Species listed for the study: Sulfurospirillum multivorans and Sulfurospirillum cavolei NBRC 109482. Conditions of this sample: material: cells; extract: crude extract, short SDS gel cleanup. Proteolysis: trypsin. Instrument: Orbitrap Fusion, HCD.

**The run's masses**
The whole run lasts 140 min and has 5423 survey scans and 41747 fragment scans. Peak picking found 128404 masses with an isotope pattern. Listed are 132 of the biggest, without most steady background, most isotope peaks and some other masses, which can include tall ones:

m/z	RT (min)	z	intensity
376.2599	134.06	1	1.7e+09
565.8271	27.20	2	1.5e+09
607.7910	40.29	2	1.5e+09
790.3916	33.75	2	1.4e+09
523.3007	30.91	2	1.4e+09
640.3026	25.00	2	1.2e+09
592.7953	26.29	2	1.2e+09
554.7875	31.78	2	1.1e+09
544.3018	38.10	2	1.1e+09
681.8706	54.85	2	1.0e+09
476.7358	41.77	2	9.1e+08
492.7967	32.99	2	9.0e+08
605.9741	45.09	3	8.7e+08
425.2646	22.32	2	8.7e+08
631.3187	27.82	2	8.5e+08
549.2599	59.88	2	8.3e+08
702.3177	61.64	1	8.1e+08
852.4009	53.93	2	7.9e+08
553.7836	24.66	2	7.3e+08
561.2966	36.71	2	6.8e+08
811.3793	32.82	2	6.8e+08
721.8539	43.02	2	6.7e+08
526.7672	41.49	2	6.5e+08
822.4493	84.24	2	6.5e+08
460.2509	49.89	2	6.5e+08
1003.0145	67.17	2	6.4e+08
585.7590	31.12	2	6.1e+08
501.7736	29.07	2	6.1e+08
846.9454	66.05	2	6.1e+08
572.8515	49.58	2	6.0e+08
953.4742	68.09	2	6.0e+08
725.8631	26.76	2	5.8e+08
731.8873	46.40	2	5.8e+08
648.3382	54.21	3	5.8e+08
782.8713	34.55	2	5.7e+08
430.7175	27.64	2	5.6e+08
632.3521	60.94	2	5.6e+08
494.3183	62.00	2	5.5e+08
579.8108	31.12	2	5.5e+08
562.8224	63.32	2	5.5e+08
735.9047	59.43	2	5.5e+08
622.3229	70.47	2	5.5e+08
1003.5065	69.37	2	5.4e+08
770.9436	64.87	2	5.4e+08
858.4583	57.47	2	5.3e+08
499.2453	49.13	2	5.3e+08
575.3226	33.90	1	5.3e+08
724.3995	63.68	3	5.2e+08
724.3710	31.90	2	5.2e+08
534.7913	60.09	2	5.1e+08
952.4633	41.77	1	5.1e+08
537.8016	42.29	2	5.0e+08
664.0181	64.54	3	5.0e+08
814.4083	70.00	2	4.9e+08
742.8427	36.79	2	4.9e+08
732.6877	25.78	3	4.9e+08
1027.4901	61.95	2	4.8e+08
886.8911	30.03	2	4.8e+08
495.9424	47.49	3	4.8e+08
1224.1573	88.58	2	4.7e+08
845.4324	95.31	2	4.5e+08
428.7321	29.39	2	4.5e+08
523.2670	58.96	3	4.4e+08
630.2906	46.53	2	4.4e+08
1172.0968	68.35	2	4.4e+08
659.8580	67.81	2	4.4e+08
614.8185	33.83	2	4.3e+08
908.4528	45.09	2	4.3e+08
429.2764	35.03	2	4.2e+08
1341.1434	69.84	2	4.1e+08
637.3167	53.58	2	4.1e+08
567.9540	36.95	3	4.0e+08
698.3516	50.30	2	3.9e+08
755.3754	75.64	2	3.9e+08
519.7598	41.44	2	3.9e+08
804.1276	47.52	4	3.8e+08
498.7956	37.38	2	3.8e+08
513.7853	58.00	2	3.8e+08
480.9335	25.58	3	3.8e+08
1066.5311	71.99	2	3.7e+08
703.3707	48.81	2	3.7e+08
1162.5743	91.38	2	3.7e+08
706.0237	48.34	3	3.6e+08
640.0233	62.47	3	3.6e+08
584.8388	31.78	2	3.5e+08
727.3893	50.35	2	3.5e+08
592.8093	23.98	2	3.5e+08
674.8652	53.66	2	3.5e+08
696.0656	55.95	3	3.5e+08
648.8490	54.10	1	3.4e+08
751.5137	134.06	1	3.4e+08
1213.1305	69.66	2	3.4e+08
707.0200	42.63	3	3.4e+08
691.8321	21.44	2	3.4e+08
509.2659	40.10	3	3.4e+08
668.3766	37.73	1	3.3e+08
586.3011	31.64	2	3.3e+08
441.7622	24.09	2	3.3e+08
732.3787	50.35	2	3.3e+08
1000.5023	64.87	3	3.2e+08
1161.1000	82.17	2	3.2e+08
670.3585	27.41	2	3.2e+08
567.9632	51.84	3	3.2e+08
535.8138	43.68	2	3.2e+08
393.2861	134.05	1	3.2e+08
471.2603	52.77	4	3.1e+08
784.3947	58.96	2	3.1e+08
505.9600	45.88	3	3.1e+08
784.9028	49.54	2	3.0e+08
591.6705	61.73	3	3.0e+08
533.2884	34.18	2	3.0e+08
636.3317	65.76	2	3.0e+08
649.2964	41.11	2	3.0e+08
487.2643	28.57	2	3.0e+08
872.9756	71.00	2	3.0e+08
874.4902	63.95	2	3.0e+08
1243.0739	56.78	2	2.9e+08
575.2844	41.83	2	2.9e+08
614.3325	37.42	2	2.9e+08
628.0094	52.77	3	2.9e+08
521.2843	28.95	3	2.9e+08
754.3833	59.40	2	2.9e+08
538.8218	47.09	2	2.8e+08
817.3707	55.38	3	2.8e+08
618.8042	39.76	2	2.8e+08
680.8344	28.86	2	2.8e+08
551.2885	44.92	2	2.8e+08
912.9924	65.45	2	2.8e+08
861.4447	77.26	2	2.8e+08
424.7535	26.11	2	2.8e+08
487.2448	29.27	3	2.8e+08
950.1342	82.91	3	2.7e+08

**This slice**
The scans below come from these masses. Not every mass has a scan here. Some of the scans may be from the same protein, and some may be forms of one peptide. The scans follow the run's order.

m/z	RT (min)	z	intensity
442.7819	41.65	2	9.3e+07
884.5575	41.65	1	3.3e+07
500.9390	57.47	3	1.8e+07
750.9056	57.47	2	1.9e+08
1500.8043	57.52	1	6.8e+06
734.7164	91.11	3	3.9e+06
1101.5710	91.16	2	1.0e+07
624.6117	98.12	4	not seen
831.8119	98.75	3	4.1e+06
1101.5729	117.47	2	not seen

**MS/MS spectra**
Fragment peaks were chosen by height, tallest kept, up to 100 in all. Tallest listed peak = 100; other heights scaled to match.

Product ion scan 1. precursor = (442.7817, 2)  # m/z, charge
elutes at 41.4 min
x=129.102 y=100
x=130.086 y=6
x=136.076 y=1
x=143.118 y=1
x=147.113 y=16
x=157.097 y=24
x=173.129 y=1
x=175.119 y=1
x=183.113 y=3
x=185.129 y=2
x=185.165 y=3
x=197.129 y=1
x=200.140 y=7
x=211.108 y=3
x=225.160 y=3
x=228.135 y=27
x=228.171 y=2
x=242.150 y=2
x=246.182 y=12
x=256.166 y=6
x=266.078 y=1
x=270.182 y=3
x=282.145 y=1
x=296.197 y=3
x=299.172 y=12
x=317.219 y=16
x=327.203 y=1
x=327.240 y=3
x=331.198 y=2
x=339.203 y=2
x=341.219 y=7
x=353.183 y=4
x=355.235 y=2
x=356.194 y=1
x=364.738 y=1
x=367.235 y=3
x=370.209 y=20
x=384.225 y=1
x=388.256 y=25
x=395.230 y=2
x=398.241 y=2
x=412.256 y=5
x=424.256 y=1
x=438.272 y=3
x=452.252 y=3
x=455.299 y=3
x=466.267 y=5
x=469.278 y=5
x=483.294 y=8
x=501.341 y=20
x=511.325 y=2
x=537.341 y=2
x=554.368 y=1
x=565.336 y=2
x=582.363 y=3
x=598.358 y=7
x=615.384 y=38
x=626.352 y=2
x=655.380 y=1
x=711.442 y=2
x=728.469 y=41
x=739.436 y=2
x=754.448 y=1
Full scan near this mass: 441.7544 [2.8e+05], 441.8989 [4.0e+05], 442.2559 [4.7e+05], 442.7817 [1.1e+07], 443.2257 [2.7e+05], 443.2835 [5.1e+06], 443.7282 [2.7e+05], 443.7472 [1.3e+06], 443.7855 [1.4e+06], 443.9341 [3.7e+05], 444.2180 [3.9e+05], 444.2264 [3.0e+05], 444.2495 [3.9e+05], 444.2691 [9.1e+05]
Peak identities:
- y1, 147.113
- y2, 246.182
- y3, 317.219
- y4, 388.256
- y5, 501.341
- y6, 615.384
- y7, 728.469
- y7^2, 364.738
- b2, 157.097
- b3, 270.182
- b4, 384.225
- y1-NH3, 130.086
- y2-H2O, 228.171
- y6-NH3, 598.358
- y7-NH3, 711.442
- a2, 129.102
- internal-IA, 185.129
- internal-LN-CO, 200.140
- internal-LN, 228.135
- internal-AAV, 242.150
- internal-IAA, 256.166
- internal-NIA, 299.172
- internal-VLN, 327.203
- internal-LNI, 341.219
- internal-IAAV, 355.235
- internal-NIAA, 370.209
- internal-LNIA, 412.256
Sequence: GVLNIAAVK
Confidence in the match: very high, 99%
Protein: Chaperonin GroEL (groL, A0AA86AMM9)

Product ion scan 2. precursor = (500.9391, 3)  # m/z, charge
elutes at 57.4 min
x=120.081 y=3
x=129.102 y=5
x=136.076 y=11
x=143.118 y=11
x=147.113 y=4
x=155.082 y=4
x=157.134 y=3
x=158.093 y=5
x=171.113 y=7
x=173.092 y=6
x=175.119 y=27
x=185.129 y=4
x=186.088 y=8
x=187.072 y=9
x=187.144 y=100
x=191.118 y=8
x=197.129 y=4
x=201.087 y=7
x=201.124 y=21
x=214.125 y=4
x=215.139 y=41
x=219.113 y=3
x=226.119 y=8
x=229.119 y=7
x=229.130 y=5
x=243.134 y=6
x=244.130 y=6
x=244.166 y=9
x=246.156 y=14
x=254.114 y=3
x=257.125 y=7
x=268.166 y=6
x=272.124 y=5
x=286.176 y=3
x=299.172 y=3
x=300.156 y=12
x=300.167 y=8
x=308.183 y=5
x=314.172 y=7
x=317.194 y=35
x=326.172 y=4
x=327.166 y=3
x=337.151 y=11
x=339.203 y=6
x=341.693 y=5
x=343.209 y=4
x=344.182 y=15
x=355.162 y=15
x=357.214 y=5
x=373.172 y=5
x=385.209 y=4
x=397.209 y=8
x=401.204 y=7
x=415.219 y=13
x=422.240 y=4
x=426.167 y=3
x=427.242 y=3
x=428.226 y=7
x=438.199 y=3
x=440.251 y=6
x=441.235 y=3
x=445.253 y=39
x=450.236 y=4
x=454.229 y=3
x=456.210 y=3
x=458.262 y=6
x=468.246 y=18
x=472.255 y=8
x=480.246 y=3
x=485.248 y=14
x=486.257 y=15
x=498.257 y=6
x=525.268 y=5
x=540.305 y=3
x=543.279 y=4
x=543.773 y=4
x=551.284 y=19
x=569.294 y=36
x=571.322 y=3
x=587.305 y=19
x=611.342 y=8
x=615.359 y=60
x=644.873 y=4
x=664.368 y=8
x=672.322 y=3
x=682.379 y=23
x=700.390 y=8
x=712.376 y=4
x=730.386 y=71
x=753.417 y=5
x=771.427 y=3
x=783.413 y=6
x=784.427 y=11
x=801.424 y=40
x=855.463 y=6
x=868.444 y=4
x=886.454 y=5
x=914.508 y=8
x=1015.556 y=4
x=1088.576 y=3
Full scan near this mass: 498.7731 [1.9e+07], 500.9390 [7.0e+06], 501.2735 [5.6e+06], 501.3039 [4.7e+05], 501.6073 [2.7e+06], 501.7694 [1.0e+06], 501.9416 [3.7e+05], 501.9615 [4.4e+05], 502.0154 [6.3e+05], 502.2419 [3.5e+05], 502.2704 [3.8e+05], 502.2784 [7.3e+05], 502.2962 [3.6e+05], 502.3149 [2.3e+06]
Peak identities:
- y1, 175.119
- y2, 246.156
- y3, 317.194
- y4, 445.253
- y6, 615.359
- y6^2, 308.183
- y7, 730.386
- y8, 801.424
- y9, 914.508
- y10, 1015.556
- b2, 215.139
- b3, 344.182
- b4, 415.219
- b5, 486.257
- b6, 587.305
- b7, 700.390
- b8, 771.427
- b9, 886.454
- y1-NH3, 158.093
- y2-NH3, 229.130
- y3-NH3, 300.167
- y4-H2O, 427.242
- y4-NH3, 428.226
- y5-NH3, 485.248
- y7-H2O, 712.376
- y8-H2O, 783.413
- b2-H2O, 197.129
- b3-H2O, 326.172
- b4-H2O, 397.209
- b5-H2O, 468.246
- b6-H2O, 569.294
- b7-H2O, 682.379
- b8-H2O, 753.417
- b9-H2O, 868.444
- a2, 187.144
- a5, 458.262
- internal-LG-CO, 143.118
- internal-AT-H2O, 155.082
- internal-LA-CO, 157.134
- internal-LG, 171.113
- internal-AT, 173.092
- internal-LA, 185.129
- internal-GQ, 186.088
- internal-AD, 187.072
- internal-EA, 201.087
- internal-DL-CO, 201.124
- internal-AAT-H2O, 226.119
- internal-DL, 229.119
- internal-LE, 243.134
- internal-AAT, 244.130
- internal-EAA-H2O, 254.114
- internal-GQA, 257.125
- internal-ATL-H2O, 268.166
- internal-EAA, 272.124
- internal-ATL, 286.176
- internal-LGQ, 299.172
- internal-LAD, 300.156
- internal-LEA, 314.172
- internal-AATL, 357.214
- internal-EAAT, 373.172
- internal-LEAA, 385.209
- internal-TLAD, 401.204
Sequence: TLEAATLADLGQAAR
Confidence in the match: very high, 99%
Protein: Chaperonin GroEL (groL, A0AA86AMM9)

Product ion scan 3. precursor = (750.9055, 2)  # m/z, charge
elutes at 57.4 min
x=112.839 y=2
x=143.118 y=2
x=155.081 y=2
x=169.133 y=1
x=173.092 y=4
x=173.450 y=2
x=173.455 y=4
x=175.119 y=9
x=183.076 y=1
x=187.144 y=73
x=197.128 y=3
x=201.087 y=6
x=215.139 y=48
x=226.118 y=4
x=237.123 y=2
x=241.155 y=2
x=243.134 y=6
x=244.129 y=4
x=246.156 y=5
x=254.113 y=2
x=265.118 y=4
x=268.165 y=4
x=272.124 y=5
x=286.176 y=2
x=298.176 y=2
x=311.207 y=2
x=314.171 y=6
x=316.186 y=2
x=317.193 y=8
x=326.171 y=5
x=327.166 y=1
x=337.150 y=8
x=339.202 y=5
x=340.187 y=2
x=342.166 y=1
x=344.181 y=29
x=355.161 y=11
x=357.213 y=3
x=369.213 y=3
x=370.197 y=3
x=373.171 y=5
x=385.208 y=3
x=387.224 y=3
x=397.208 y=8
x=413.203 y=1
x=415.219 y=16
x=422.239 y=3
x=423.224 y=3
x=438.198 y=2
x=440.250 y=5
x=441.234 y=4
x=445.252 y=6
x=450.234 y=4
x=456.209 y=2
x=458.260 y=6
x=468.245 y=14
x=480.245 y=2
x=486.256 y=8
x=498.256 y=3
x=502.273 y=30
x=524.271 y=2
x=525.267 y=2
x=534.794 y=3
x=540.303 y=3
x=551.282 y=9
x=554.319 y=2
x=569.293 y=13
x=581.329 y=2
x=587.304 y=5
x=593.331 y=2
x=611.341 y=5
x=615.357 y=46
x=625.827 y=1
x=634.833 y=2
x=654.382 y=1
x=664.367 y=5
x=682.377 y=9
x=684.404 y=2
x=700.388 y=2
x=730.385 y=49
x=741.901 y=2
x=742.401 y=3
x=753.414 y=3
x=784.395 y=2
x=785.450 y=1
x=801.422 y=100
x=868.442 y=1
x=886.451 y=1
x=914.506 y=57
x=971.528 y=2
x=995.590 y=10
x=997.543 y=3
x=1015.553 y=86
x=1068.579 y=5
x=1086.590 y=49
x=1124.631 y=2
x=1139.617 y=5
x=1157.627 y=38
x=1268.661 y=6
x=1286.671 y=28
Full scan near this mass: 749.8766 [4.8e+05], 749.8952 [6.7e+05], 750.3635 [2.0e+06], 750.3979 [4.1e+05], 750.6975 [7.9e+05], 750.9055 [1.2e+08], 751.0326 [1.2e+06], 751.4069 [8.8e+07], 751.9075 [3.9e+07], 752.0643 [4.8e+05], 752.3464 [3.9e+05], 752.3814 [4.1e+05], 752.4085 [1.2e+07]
Same neutral mass as scan 2, in a different charge state and at about the same time. Shared peaks include scan 2's y2, y3, y4, y6, y7, y8, y9 and y10.
Peak identities:
- y1, 175.119
- y2, 246.156
- y3, 317.193
- y4, 445.252
- y5, 502.273
- y6, 615.357
- y7, 730.385
- y8, 801.422
- y9, 914.506
- y10, 1015.553
- y11, 1086.590
- y12, 1157.627
- y13, 1286.671
- b2, 215.139
- b3, 344.181
- b4, 415.219
- b5, 486.256
- b6, 587.304
- b7, 700.388
- b9, 886.451
- y8-NH3, 784.395
- y10-H2O, 997.543
- y11-H2O, 1068.579
- y11-H2O^2, 534.794
- y12-H2O, 1139.617
- y13-H2O, 1268.661
- y13-H2O^2, 634.833
- b2-H2O, 197.128
- b3-H2O, 326.171
- b4-H2O, 397.208
- b5-H2O, 468.245
- b6-H2O, 569.293
- b7-H2O, 682.377
- b8-H2O, 753.414
- b9-H2O, 868.442
- a2, 187.144
- a3, 316.186
- a4, 387.224
- a5, 458.260
- prec-H2O^2, 741.901
- internal-AT-H2O, 155.081
- internal-AT, 173.092
- internal-EA-H2O, 183.076
- internal-EA, 201.087
- internal-AAT-H2O, 226.118
- internal-LE, 243.134
- internal-AAT, 244.129
- internal-EAA-H2O, 254.113
- internal-ATL-H2O, 268.165
- internal-EAA, 272.124
- internal-ATL, 286.176
- internal-LEA, 314.171
- internal-AATL, 357.213
- internal-EAAT, 373.171
- internal-LEAA, 385.208
- prec-H2O^2 isotope, 742.401
Sequence: TLEAATLADLGQAAR
Confidence in the match: very high, 99%
Protein: Chaperonin GroEL (groL, A0AA86AMM9)
Probably mixed in: TYIEPITPEVIAR [z=2] - b2 265.118, y6 684.404, y7 785.450, y9 995.590, y10 1124.631

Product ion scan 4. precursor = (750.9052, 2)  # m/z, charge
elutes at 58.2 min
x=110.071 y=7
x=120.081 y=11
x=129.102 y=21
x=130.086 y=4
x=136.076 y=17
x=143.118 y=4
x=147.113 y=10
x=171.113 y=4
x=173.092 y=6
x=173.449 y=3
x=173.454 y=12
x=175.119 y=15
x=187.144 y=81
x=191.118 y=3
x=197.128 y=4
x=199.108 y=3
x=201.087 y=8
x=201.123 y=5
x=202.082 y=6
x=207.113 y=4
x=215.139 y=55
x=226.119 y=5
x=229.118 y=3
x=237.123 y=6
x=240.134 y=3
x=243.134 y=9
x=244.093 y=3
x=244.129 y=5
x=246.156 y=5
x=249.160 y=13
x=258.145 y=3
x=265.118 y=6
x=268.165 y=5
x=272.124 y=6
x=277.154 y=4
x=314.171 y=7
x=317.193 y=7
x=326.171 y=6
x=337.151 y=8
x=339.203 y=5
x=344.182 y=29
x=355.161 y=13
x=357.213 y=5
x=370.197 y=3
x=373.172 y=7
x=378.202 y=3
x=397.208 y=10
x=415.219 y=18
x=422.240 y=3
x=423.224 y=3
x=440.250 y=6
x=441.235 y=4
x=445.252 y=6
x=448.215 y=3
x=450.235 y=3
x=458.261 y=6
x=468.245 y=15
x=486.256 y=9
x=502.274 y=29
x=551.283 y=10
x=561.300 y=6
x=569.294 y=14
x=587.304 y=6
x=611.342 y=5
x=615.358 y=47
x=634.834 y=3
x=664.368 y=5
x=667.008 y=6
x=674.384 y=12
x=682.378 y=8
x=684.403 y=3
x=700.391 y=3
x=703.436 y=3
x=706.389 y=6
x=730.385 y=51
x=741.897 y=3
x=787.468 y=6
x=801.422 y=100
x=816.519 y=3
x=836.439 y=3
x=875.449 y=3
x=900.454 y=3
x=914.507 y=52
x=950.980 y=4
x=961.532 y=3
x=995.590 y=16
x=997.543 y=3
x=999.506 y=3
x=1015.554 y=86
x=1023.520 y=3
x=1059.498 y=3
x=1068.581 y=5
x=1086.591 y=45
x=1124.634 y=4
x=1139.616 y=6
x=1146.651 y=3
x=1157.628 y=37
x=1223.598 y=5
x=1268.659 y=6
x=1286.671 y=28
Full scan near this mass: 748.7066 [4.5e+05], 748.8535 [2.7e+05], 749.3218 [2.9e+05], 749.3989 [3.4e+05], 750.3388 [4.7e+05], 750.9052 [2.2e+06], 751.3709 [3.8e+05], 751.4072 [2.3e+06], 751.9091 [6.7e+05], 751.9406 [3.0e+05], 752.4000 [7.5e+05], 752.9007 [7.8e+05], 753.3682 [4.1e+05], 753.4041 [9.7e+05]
Same neutral mass as scan 2, at another charge. Shared peaks include that scan's y2, y3, y4, y6, y7, y8, y9 and y10.
Peak identities:
- y1, 175.119
- y2, 246.156
- y3, 317.193
- y4, 445.252
- y5, 502.274
- y6, 615.358
- y7, 730.385
- y8, 801.422
- y9, 914.507
- y10, 1015.554
- y11, 1086.591
- y12, 1157.628
- y13, 1286.671
- b2, 215.139
- b3, 344.182
- b4, 415.219
- b5, 486.256
- b6, 587.304
- b7, 700.391
- y10-H2O, 997.543
- y11-H2O, 1068.581
- y12-H2O, 1139.616
- y13-H2O, 1268.659
- y13-H2O^2, 634.834
- b2-H2O, 197.128
- b3-H2O, 326.171
- b4-H2O, 397.208
- b5-H2O, 468.245
- b6-H2O, 569.294
- b7-H2O, 682.378
- a2, 187.144
- a5, 458.261
- prec-H2O^2, 741.897
- internal-LG-CO, 143.118
- internal-LG, 171.113
- internal-AT, 173.092
- internal-EA, 201.087
- internal-DL-CO, 201.123
- internal-AAT-H2O, 226.119
- internal-DL, 229.118
- internal-LE, 243.134
- internal-AAT, 244.129
- internal-EAA, 272.124
- internal-LEA, 314.171
- internal-AATL, 357.213
- internal-EAAT, 373.172
Sequence: TLEAATLADLGQAAR
Confidence in the match: very high, 99%
Protein: Chaperonin GroEL (groL, A0AA86AMM9)

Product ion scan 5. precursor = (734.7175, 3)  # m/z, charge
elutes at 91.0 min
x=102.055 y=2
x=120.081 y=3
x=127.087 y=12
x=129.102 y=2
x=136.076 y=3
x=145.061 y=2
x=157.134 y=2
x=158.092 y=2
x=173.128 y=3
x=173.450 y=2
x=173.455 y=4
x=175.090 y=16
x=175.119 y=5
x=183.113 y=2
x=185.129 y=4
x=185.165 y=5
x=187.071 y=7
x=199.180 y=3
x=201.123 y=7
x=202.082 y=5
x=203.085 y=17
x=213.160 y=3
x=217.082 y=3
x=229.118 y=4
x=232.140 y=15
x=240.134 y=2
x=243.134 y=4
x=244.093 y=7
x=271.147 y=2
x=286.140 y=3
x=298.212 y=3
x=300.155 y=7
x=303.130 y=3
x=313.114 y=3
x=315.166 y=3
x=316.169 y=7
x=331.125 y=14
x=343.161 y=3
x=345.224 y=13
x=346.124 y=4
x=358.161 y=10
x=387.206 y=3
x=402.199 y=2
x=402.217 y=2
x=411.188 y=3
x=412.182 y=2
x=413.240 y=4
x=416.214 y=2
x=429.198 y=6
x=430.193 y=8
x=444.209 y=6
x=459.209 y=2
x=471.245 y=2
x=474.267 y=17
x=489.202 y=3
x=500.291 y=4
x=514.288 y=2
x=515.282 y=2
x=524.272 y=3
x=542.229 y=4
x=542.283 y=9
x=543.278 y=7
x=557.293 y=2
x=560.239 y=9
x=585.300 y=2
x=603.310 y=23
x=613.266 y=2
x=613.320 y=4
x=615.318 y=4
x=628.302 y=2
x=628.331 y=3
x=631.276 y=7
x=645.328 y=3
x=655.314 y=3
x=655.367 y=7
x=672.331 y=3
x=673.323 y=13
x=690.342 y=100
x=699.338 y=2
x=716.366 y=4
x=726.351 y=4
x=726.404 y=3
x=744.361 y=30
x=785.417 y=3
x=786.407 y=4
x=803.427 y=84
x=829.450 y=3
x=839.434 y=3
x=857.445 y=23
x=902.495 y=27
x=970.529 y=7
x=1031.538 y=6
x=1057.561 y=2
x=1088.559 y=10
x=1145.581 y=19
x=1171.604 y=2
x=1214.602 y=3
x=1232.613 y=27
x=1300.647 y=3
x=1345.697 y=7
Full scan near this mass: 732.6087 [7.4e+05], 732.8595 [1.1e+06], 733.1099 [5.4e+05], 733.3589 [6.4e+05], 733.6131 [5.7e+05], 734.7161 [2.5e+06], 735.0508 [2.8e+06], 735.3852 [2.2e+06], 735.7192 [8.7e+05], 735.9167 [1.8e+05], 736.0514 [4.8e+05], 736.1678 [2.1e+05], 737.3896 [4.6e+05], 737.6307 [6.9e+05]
Peak identities:
- y1, 175.119
- y2, 232.140
- y3, 345.224
- y4, 474.267
- y5, 603.310
- y6, 690.342
- y7, 803.427
- y7^2, 402.217
- y8, 902.495
- y9, 1031.538
- y10, 1088.559
- y11, 1145.581
- y12, 1232.613
- y13, 1345.697
- b2, 203.085
- b3, 316.169
- b5, 560.239
- b6, 673.323
- b7, 744.361
- b8, 857.445
- b9, 970.529
- b10, 1057.561
- b12, 1171.604
- b13, 1300.647
- y1-NH3, 158.092
- y5-H2O, 585.300
- y6-H2O, 672.331
- y7-H2O, 785.417
- y7-NH3, 786.407
- y12-H2O, 1214.602
- b5-H2O, 542.229
- b6-H2O, 655.314
- b7-H2O, 726.351
- b8-H2O, 839.434
- a2, 175.090
- a6, 645.328
- a7, 716.366
- a8, 829.450
- internal-SG, 145.061
- internal-IA-CO, 157.134
- internal-IS-CO, 173.128
- internal-IS-H2O, 183.113
- internal-IA, 185.129
- internal-VI-CO, 185.165
- internal-GE, 187.071
- internal-IS, 201.123
- internal-SGG, 202.082
- internal-VI, 213.160
- internal-SE, 217.082
- internal-DI, 229.118
- internal-LE, 243.134
- internal-GGE, 244.093
- internal-GEV, 286.140
- internal-IAI, 298.212
- internal-DIA, 300.155
- internal-ISGG, 315.166
- internal-SGGE, 331.125
- internal-GGEV, 343.161
- internal-SEE, 346.124
- internal-LED, 358.161
- internal-DIAI, 413.240
- internal-EDIA, 429.198
- internal-ISEE, 459.209
- internal-LEDI, 471.245
- internal-MLED, 489.202
- Imm-E, 102.055
Sequence: AMLEDIAIISGGEVISEELGR
Confidence in the match: very high, 99%
Protein: Chaperonin GroEL (groL, A0AA86AMM9)

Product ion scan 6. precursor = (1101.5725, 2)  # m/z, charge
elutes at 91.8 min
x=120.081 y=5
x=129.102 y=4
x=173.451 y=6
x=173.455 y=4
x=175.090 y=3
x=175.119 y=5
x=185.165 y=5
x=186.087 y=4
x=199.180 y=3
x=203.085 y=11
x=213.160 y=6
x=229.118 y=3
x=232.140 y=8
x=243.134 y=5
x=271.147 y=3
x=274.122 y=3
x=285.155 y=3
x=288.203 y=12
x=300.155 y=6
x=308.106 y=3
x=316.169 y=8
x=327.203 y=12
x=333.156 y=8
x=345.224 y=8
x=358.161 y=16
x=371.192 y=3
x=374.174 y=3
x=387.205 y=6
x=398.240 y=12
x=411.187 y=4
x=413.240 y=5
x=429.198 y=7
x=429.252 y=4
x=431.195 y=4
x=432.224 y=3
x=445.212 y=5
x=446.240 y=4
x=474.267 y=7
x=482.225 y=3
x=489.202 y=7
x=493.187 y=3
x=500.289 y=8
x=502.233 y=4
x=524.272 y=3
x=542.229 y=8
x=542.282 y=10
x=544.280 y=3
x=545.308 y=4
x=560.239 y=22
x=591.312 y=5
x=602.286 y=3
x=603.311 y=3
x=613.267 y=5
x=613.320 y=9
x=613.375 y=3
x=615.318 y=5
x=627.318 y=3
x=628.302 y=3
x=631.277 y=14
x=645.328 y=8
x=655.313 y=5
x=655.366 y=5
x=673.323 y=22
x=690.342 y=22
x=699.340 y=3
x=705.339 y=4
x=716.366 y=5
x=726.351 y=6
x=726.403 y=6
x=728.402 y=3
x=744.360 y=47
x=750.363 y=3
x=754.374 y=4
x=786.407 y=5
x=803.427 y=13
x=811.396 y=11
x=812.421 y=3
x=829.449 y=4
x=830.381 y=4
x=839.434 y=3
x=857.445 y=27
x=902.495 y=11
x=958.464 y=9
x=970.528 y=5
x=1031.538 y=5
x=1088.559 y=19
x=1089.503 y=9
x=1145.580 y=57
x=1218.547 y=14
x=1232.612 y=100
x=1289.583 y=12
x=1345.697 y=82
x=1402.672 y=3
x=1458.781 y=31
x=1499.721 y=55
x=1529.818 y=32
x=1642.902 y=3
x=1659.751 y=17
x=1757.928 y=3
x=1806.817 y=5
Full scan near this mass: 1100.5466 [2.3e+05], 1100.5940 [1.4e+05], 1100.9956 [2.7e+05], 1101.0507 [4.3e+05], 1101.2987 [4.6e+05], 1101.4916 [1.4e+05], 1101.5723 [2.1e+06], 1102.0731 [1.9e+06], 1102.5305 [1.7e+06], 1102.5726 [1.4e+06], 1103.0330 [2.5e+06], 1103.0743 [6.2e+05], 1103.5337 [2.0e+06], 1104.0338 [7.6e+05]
The same neutral mass as scan 5, in a different charge state. Shared peaks include scan 5's y6, y7, y8, y9, y10, y11, y12 and y13.
Peak identities:
- y1, 175.119
- y2, 232.140
- y3, 345.224
- y4, 474.267
- y5, 603.311
- y6, 690.342
- y7, 803.427
- y8, 902.495
- y9, 1031.538
- y10, 1088.559
- y11, 1145.580
- y12, 1232.612
- y13, 1345.697
- y14, 1458.781
- y15, 1529.818
- y16, 1642.902
- y17, 1757.928
- b2, 203.085
- b3, 316.169
- b4, 445.212
- b5, 560.239
- b6, 673.323
- b7, 744.360
- b8, 857.445
- b9, 970.528
- b5-H2O, 542.229
- b6-H2O, 655.313
- b7-H2O, 726.351
- b8-H2O, 839.434
- a2, 175.090
- a6, 645.328
- a7, 716.366
- a8, 829.449
- internal-VI-CO, 185.165
- internal-VI, 213.160
- internal-DI, 229.118
- internal-LE, 243.134
- internal-DIA, 300.155
- internal-LED, 358.161
- internal-MLE, 374.174
- internal-DIAI, 413.240
- internal-EDIA, 429.198
- internal-MLED, 489.202
Sequence: AMLEDIAIISGGEVISEELGR
Confidence in the match: very high, 99%
Protein: Chaperonin GroEL (groL, A0AA86AMM9)

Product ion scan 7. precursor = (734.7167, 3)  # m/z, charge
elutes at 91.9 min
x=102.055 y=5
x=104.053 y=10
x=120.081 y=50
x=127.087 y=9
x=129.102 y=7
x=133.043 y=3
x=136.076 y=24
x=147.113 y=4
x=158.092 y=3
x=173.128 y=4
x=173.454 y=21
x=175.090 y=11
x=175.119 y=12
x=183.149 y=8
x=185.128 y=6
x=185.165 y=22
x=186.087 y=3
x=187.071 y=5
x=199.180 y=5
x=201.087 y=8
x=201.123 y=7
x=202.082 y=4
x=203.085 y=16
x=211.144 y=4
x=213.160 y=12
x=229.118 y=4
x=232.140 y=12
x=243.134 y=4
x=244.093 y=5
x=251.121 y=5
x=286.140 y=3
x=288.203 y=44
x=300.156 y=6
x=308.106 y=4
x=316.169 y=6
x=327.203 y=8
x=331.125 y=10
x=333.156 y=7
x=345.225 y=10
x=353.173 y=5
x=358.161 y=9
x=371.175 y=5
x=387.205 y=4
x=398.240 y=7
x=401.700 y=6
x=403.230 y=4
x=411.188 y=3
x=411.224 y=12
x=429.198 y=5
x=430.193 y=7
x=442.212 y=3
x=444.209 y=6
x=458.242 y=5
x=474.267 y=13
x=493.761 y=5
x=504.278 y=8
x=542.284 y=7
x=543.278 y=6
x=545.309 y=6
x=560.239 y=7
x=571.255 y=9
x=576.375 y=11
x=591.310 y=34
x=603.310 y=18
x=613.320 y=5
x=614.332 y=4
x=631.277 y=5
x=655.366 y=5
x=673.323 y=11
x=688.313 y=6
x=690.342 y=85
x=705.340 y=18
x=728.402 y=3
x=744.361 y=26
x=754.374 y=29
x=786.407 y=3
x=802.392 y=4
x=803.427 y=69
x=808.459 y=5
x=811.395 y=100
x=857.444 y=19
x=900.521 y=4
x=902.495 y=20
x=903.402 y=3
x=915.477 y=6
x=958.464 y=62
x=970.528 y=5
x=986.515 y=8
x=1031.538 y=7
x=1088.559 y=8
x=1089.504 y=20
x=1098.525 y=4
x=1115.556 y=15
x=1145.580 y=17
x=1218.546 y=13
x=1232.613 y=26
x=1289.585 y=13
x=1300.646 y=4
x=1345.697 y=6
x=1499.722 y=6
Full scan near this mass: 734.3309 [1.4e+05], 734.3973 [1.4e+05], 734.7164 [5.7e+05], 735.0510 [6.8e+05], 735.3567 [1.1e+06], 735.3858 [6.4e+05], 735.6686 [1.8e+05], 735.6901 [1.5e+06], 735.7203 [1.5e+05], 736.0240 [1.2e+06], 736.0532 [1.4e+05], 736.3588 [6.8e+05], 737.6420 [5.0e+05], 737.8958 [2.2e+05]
The same neutral mass as scan 6, in a different charge state and at about the same time. Recurring here: scan 6's y6, y7, y8, y9, y10, y11, y12 and y13.
Peak identities:
- y1, 175.119
- y2, 232.140
- y3, 345.225
- y4, 474.267
- y5, 603.310
- y6, 690.342
- y7, 803.427
- y8, 902.495
- y9, 1031.538
- y10, 1088.559
- y11, 1145.580
- y12, 1232.613
- y13, 1345.697
- b2, 203.085
- b3, 316.169
- b5, 560.239
- b6, 673.323
- b7, 744.361
- b8, 857.444
- b9, 970.528
- b13, 1300.646
- y1-NH3, 158.092
- y7-NH3, 786.407
- a2, 175.090
- internal-SGG, 202.082
- internal-GGE, 244.093
- internal-GEV, 286.140
- internal-DIA, 300.156
- internal-SGGE, 331.125
- internal-LED, 358.161
- internal-EDIA, 429.198
- Imm-E, 102.055
- Imm-M, 104.053
Sequence: AMLEDIAIISGGEVISEELGR
Confidence in the match: very high, 99%
Protein: Chaperonin GroEL (groL, A0AA86AMM9)

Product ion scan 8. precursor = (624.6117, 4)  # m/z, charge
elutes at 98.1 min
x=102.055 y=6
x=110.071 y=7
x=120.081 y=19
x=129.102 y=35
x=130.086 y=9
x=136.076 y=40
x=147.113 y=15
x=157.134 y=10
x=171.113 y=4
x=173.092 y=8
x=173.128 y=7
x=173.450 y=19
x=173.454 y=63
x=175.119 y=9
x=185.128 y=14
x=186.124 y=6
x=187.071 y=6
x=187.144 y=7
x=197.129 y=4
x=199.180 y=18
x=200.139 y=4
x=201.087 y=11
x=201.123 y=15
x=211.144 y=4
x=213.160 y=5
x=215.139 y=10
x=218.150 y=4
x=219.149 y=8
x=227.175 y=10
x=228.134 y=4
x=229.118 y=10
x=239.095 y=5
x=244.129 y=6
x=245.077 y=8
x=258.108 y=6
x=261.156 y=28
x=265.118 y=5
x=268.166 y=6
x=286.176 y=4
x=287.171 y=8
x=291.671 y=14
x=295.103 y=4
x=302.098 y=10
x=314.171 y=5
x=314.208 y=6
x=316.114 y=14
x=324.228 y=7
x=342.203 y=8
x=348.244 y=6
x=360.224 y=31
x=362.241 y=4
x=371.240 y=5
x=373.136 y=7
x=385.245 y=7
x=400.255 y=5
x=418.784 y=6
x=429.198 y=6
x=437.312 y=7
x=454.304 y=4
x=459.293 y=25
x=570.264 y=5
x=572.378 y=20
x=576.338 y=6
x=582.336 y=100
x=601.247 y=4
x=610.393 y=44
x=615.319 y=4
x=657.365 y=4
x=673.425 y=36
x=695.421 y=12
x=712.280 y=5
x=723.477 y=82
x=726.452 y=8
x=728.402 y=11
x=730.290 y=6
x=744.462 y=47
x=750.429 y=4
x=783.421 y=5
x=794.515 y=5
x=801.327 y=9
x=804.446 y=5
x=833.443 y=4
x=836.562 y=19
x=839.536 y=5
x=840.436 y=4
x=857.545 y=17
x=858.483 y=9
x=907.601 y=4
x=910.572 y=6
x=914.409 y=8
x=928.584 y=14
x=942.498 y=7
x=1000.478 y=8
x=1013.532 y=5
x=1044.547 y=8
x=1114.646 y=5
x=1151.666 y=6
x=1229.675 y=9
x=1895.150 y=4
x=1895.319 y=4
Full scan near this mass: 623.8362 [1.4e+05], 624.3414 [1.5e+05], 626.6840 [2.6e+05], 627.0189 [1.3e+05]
Peak identities:
- y1, 147.113
- y2, 261.156
- y3, 360.224
- y4, 459.293
- y5, 572.378
- y6, 673.425
- y7, 744.462
- y8, 857.545
- y9, 928.584
- y11, 1114.646
- y12, 1229.675
- b3, 287.171
- b6, 610.393
- b7, 723.477
- b7^2, 362.241
- b8, 836.562
- b8^2, 418.784
- b9, 907.601
- b9^2, 454.304
- b11, 1151.666
- b11^2, 576.338
- b15^2, 783.421
- y1-H2O, 129.102
- y1-NH3, 130.086
- y2-NH3, 244.129
- y7-H2O, 726.452
- y8-H2O, 839.536
- y9-H2O, 910.572
- internal-GEA, 258.108
- internal-LAT-H2O, 268.166
- internal-LAT, 286.176
- internal-DGE, 302.098
- internal-IAE, 314.171
- internal-TLV, 314.208
- internal-AED, 316.114
- internal-PLL, 324.228
- internal-DGEA, 373.136
- internal-ATLV, 385.245
- internal-IAED, 429.198
- internal-PLLI, 437.312
- Imm-E, 102.055
Sequence: TGKPLLIIAEDIDGEALATLVVNK selected as M+2
Confidence in the match: very high, 99%
Protein: Chaperonin GroEL (groL, A0AA86AMM9)

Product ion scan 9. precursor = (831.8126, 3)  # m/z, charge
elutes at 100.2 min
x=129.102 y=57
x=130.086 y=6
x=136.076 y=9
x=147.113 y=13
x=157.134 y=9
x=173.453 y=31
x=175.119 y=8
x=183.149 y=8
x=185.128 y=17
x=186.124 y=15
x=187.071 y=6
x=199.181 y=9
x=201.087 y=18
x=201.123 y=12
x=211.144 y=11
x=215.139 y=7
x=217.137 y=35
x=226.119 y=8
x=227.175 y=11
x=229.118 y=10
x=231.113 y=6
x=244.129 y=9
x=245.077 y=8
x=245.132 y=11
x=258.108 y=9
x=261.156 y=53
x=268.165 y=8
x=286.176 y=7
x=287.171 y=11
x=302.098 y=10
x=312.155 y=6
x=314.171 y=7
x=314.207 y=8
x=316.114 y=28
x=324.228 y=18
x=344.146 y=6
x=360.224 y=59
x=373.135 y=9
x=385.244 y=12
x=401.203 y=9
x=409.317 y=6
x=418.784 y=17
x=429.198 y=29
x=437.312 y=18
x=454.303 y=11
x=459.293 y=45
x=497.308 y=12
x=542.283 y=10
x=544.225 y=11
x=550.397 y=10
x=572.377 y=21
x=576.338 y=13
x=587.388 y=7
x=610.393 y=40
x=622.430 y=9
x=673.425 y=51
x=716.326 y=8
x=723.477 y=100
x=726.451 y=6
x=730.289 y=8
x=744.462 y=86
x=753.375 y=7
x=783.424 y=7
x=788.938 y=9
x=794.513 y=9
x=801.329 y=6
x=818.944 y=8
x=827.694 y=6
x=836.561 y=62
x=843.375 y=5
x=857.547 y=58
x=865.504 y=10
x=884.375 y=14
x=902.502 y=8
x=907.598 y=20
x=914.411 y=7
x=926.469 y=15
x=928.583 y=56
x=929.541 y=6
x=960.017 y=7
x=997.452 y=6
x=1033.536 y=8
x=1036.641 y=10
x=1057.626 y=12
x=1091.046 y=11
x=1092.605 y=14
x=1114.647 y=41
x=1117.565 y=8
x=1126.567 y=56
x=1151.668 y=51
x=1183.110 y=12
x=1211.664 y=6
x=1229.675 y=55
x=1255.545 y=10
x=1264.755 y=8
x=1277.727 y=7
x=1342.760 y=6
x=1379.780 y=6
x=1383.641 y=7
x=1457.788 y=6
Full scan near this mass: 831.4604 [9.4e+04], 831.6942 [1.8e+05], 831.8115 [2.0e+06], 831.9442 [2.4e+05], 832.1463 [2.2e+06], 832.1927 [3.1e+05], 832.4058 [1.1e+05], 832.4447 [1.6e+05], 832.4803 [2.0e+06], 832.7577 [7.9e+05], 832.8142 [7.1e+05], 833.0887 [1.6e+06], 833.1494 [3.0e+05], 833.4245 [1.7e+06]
Peak identities:
- y1, 147.113
- y2, 261.156
- y3, 360.224
- y4, 459.293
- y5, 572.377
- y6, 673.425
- y7, 744.462
- y8, 857.547
- y9, 928.583
- y10, 1057.626
- y11, 1114.647
- y12, 1229.675
- y13, 1342.760
- y14, 1457.788
- b3, 287.171
- b5, 497.308
- b6, 610.393
- b7, 723.477
- b8, 836.561
- b8^2, 418.784
- b9, 907.598
- b9^2, 454.303
- b10, 1036.641
- b11, 1151.668
- b11^2, 576.338
- b12, 1264.755
- b13, 1379.780
- b15^2, 783.424
- b16^2, 818.944
- y1-H2O, 129.102
- y1-NH3, 130.086
- y2-NH3, 244.129
- y7-H2O, 726.451
- y12-H2O, 1211.664
- internal-IA-CO, 157.134
- internal-PL-CO, 183.149
- internal-IA, 185.128
- internal-GK, 186.124
- internal-GE, 187.071
- internal-LL-CO, 199.181
- internal-AE, 201.087
- internal-DI-CO, 201.123
- internal-PL, 211.144
- internal-TL, 215.139
- internal-LL, 227.175
- internal-DI, 229.118
- internal-ED, 245.077
- internal-GEA, 258.108
- internal-LAT-H2O, 268.165
- internal-LAT, 286.176
- internal-DGE, 302.098
- internal-IAE, 314.171
- internal-TLV, 314.207
- internal-AED, 316.114
- internal-PLL, 324.228
- internal-DID, 344.146
- internal-DGEA, 373.135
- internal-ATLV, 385.244
- internal-IAED, 429.198
- internal-PLLI, 437.312
- internal-PLLII, 550.397
Sequence: TGKPLLIIAEDIDGEALATLVVNK
Confidence in the match: very high, 99%
Protein: Chaperonin GroEL (groL, A0AA86AMM9)

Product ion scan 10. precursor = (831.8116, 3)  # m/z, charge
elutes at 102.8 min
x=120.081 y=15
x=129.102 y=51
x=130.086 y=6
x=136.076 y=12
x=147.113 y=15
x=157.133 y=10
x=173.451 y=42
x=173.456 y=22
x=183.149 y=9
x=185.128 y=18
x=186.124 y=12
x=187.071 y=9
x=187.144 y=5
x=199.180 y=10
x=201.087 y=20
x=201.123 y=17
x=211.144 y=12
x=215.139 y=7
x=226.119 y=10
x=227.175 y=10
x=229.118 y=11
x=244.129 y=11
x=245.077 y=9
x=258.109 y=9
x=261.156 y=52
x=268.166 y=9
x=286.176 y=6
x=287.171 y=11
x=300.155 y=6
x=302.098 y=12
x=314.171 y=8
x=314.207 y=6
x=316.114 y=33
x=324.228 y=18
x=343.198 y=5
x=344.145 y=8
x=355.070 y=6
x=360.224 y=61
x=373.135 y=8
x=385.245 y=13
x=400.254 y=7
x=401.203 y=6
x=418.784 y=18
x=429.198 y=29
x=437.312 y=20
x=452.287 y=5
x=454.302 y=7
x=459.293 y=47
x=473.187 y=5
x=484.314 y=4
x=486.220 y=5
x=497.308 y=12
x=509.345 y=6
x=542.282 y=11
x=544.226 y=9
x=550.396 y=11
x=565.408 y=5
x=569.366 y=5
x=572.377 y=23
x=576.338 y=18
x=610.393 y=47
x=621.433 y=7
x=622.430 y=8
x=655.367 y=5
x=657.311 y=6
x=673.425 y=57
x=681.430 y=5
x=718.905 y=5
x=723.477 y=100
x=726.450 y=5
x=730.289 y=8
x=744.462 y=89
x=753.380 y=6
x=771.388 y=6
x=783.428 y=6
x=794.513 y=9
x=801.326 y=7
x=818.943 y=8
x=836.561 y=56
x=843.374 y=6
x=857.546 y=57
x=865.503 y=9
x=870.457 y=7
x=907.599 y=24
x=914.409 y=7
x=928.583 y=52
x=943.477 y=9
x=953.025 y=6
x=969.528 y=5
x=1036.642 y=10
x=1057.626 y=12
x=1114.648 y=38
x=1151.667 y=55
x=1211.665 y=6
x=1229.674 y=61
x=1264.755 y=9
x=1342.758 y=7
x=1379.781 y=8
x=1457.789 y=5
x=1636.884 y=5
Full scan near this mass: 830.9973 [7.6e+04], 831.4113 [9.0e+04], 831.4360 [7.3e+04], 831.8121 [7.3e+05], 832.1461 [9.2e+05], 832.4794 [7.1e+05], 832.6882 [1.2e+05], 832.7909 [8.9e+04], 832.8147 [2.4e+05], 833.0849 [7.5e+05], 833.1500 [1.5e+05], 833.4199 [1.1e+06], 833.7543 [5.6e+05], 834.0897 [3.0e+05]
The same precursor as scan 9, but 3 min later. Recurring here: scan 9's y7, y8, y9, y10, y11, y12, y13 and y14.
Peak identities:
- y1, 147.113
- y2, 261.156
- y3, 360.224
- y4, 459.293
- y5, 572.377
- y6, 673.425
- y7, 744.462
- y8, 857.546
- y9, 928.583
- y10, 1057.626
- y11, 1114.648
- y12, 1229.674
- y13, 1342.758
- y14, 1457.789
- b3, 287.171
- b5, 497.308
- b6, 610.393
- b7, 723.477
- b8, 836.561
- b8^2, 418.784
- b9, 907.599
- b9^2, 454.302
- b10, 1036.642
- b11, 1151.667
- b11^2, 576.338
- b12, 1264.755
- b13, 1379.781
- b14^2, 718.905
- b15^2, 783.428
- b16, 1636.884
- b16^2, 818.943
- y1-H2O, 129.102
- y1-NH3, 130.086
- y2-NH3, 244.129
- y3-NH3, 343.198
- y7-H2O, 726.450
- y12-H2O, 1211.665
- internal-IA-CO, 157.133
- internal-PL-CO, 183.149
- internal-IA, 185.128
- internal-GK, 186.124
- internal-GE, 187.071
- internal-TL-CO, 187.144
- internal-LL-CO, 199.180
- internal-AE, 201.087
- internal-DI-CO, 201.123
- internal-PL, 211.144
- internal-TL, 215.139
- internal-LL, 227.175
- internal-DI, 229.118
- internal-ED, 245.077
- internal-GEA, 258.109
- internal-LAT-H2O, 268.166
- internal-LAT, 286.176
- internal-DGE, 302.098
- internal-IAE, 314.171
- internal-TLV, 314.207
- internal-AED, 316.114
- internal-PLL, 324.228
- internal-DID, 344.145
- internal-DGEA, 373.135
- internal-ATLV, 385.245
- internal-IAED, 429.198
- internal-PLLI, 437.312
- internal-EDID, 473.187
- internal-PLLII, 550.396
- internal-PLLIIA, 621.433
Sequence: TGKPLLIIAEDIDGEALATLVVNK
Confidence in the match: very high, 99%
Protein: Chaperonin GroEL (groL, A0AA86AMM9)

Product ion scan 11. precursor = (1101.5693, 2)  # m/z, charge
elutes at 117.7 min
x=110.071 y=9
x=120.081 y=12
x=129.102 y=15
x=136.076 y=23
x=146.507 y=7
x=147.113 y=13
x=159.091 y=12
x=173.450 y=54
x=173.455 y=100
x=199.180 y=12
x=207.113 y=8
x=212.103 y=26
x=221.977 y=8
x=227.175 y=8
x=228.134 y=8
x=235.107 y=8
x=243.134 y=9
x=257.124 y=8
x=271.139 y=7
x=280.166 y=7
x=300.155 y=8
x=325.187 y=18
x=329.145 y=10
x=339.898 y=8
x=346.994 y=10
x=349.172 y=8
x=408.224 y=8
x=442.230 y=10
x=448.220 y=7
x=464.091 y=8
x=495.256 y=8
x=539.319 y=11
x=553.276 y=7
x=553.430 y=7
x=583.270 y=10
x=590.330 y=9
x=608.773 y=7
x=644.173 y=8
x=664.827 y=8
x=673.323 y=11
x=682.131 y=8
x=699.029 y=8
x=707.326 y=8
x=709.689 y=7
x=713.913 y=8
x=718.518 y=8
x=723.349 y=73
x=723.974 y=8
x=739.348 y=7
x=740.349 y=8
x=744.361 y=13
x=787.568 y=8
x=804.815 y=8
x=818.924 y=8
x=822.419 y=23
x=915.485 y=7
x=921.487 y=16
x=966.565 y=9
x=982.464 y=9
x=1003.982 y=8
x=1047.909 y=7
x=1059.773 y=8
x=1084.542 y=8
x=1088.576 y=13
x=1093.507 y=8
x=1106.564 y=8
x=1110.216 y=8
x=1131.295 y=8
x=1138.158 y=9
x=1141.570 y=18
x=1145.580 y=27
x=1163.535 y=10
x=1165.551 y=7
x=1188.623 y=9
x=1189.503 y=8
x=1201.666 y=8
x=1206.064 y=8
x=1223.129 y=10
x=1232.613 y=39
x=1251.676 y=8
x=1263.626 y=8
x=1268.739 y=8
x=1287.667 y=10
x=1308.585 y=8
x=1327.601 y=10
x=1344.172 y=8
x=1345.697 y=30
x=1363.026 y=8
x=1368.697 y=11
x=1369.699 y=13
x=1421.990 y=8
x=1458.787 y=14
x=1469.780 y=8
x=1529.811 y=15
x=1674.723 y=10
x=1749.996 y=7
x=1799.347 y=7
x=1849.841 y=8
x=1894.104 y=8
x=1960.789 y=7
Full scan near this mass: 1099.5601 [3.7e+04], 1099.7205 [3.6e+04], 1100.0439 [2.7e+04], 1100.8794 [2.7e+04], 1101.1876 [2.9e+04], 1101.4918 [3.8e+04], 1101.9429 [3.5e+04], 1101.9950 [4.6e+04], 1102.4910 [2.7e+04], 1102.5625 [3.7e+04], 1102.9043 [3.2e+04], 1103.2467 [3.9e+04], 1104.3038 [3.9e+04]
Same neutral mass as scan 7, at another charge, but 26 min later. The peaks in common include scan 7's b6, b7, y11, y12 and y13.
Peak identities:
- y11, 1145.580
- y12, 1232.613
- y13, 1345.697
- y14, 1458.787
- y15, 1529.811
- b6, 673.323
- b7, 744.361
Sequence: AMLEDIAIISGGEVISEELGR
Confidence in the match: high, 90%
Protein: Chaperonin GroEL (groL, A0AA86AMM9)
Probably mixed in: IIGDETDMYAQAYFAYDSK [z=2] - y1 147.113, b2 227.175, y3 349.172, y5 583.270, y10 1163.535, b12 1308.585

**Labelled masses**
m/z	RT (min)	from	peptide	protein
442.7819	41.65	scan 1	GVLNIAAVK	groL
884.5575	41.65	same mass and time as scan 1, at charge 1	GVLNIAAVK	groL
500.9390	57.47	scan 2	TLEAATLADLGQAAR	groL
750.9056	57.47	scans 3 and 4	TLEAATLADLGQAAR	groL
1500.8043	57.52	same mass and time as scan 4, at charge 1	TLEAATLADLGQAAR	groL
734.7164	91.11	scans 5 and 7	AMLEDIAIISGGEVISEELGR	groL
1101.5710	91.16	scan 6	AMLEDIAIISGGEVISEELGR	groL
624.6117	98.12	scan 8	TGKPLLIIAEDIDGEALATLVVNK selected as M+2	groL
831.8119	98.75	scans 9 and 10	TGKPLLIIAEDIDGEALATLVVNK	groL
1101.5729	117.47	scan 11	AMLEDIAIISGGEVISEELGR	groL

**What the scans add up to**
- Scans 1, 2, 3, 4, 5, 6, 7, 8, 9, 10 and 11: 4 peptides of Chaperonin GroEL (groL, A0AA86AMM9). These scans cover residues 242-265, 268-276 and 286-321 of its 546 residues.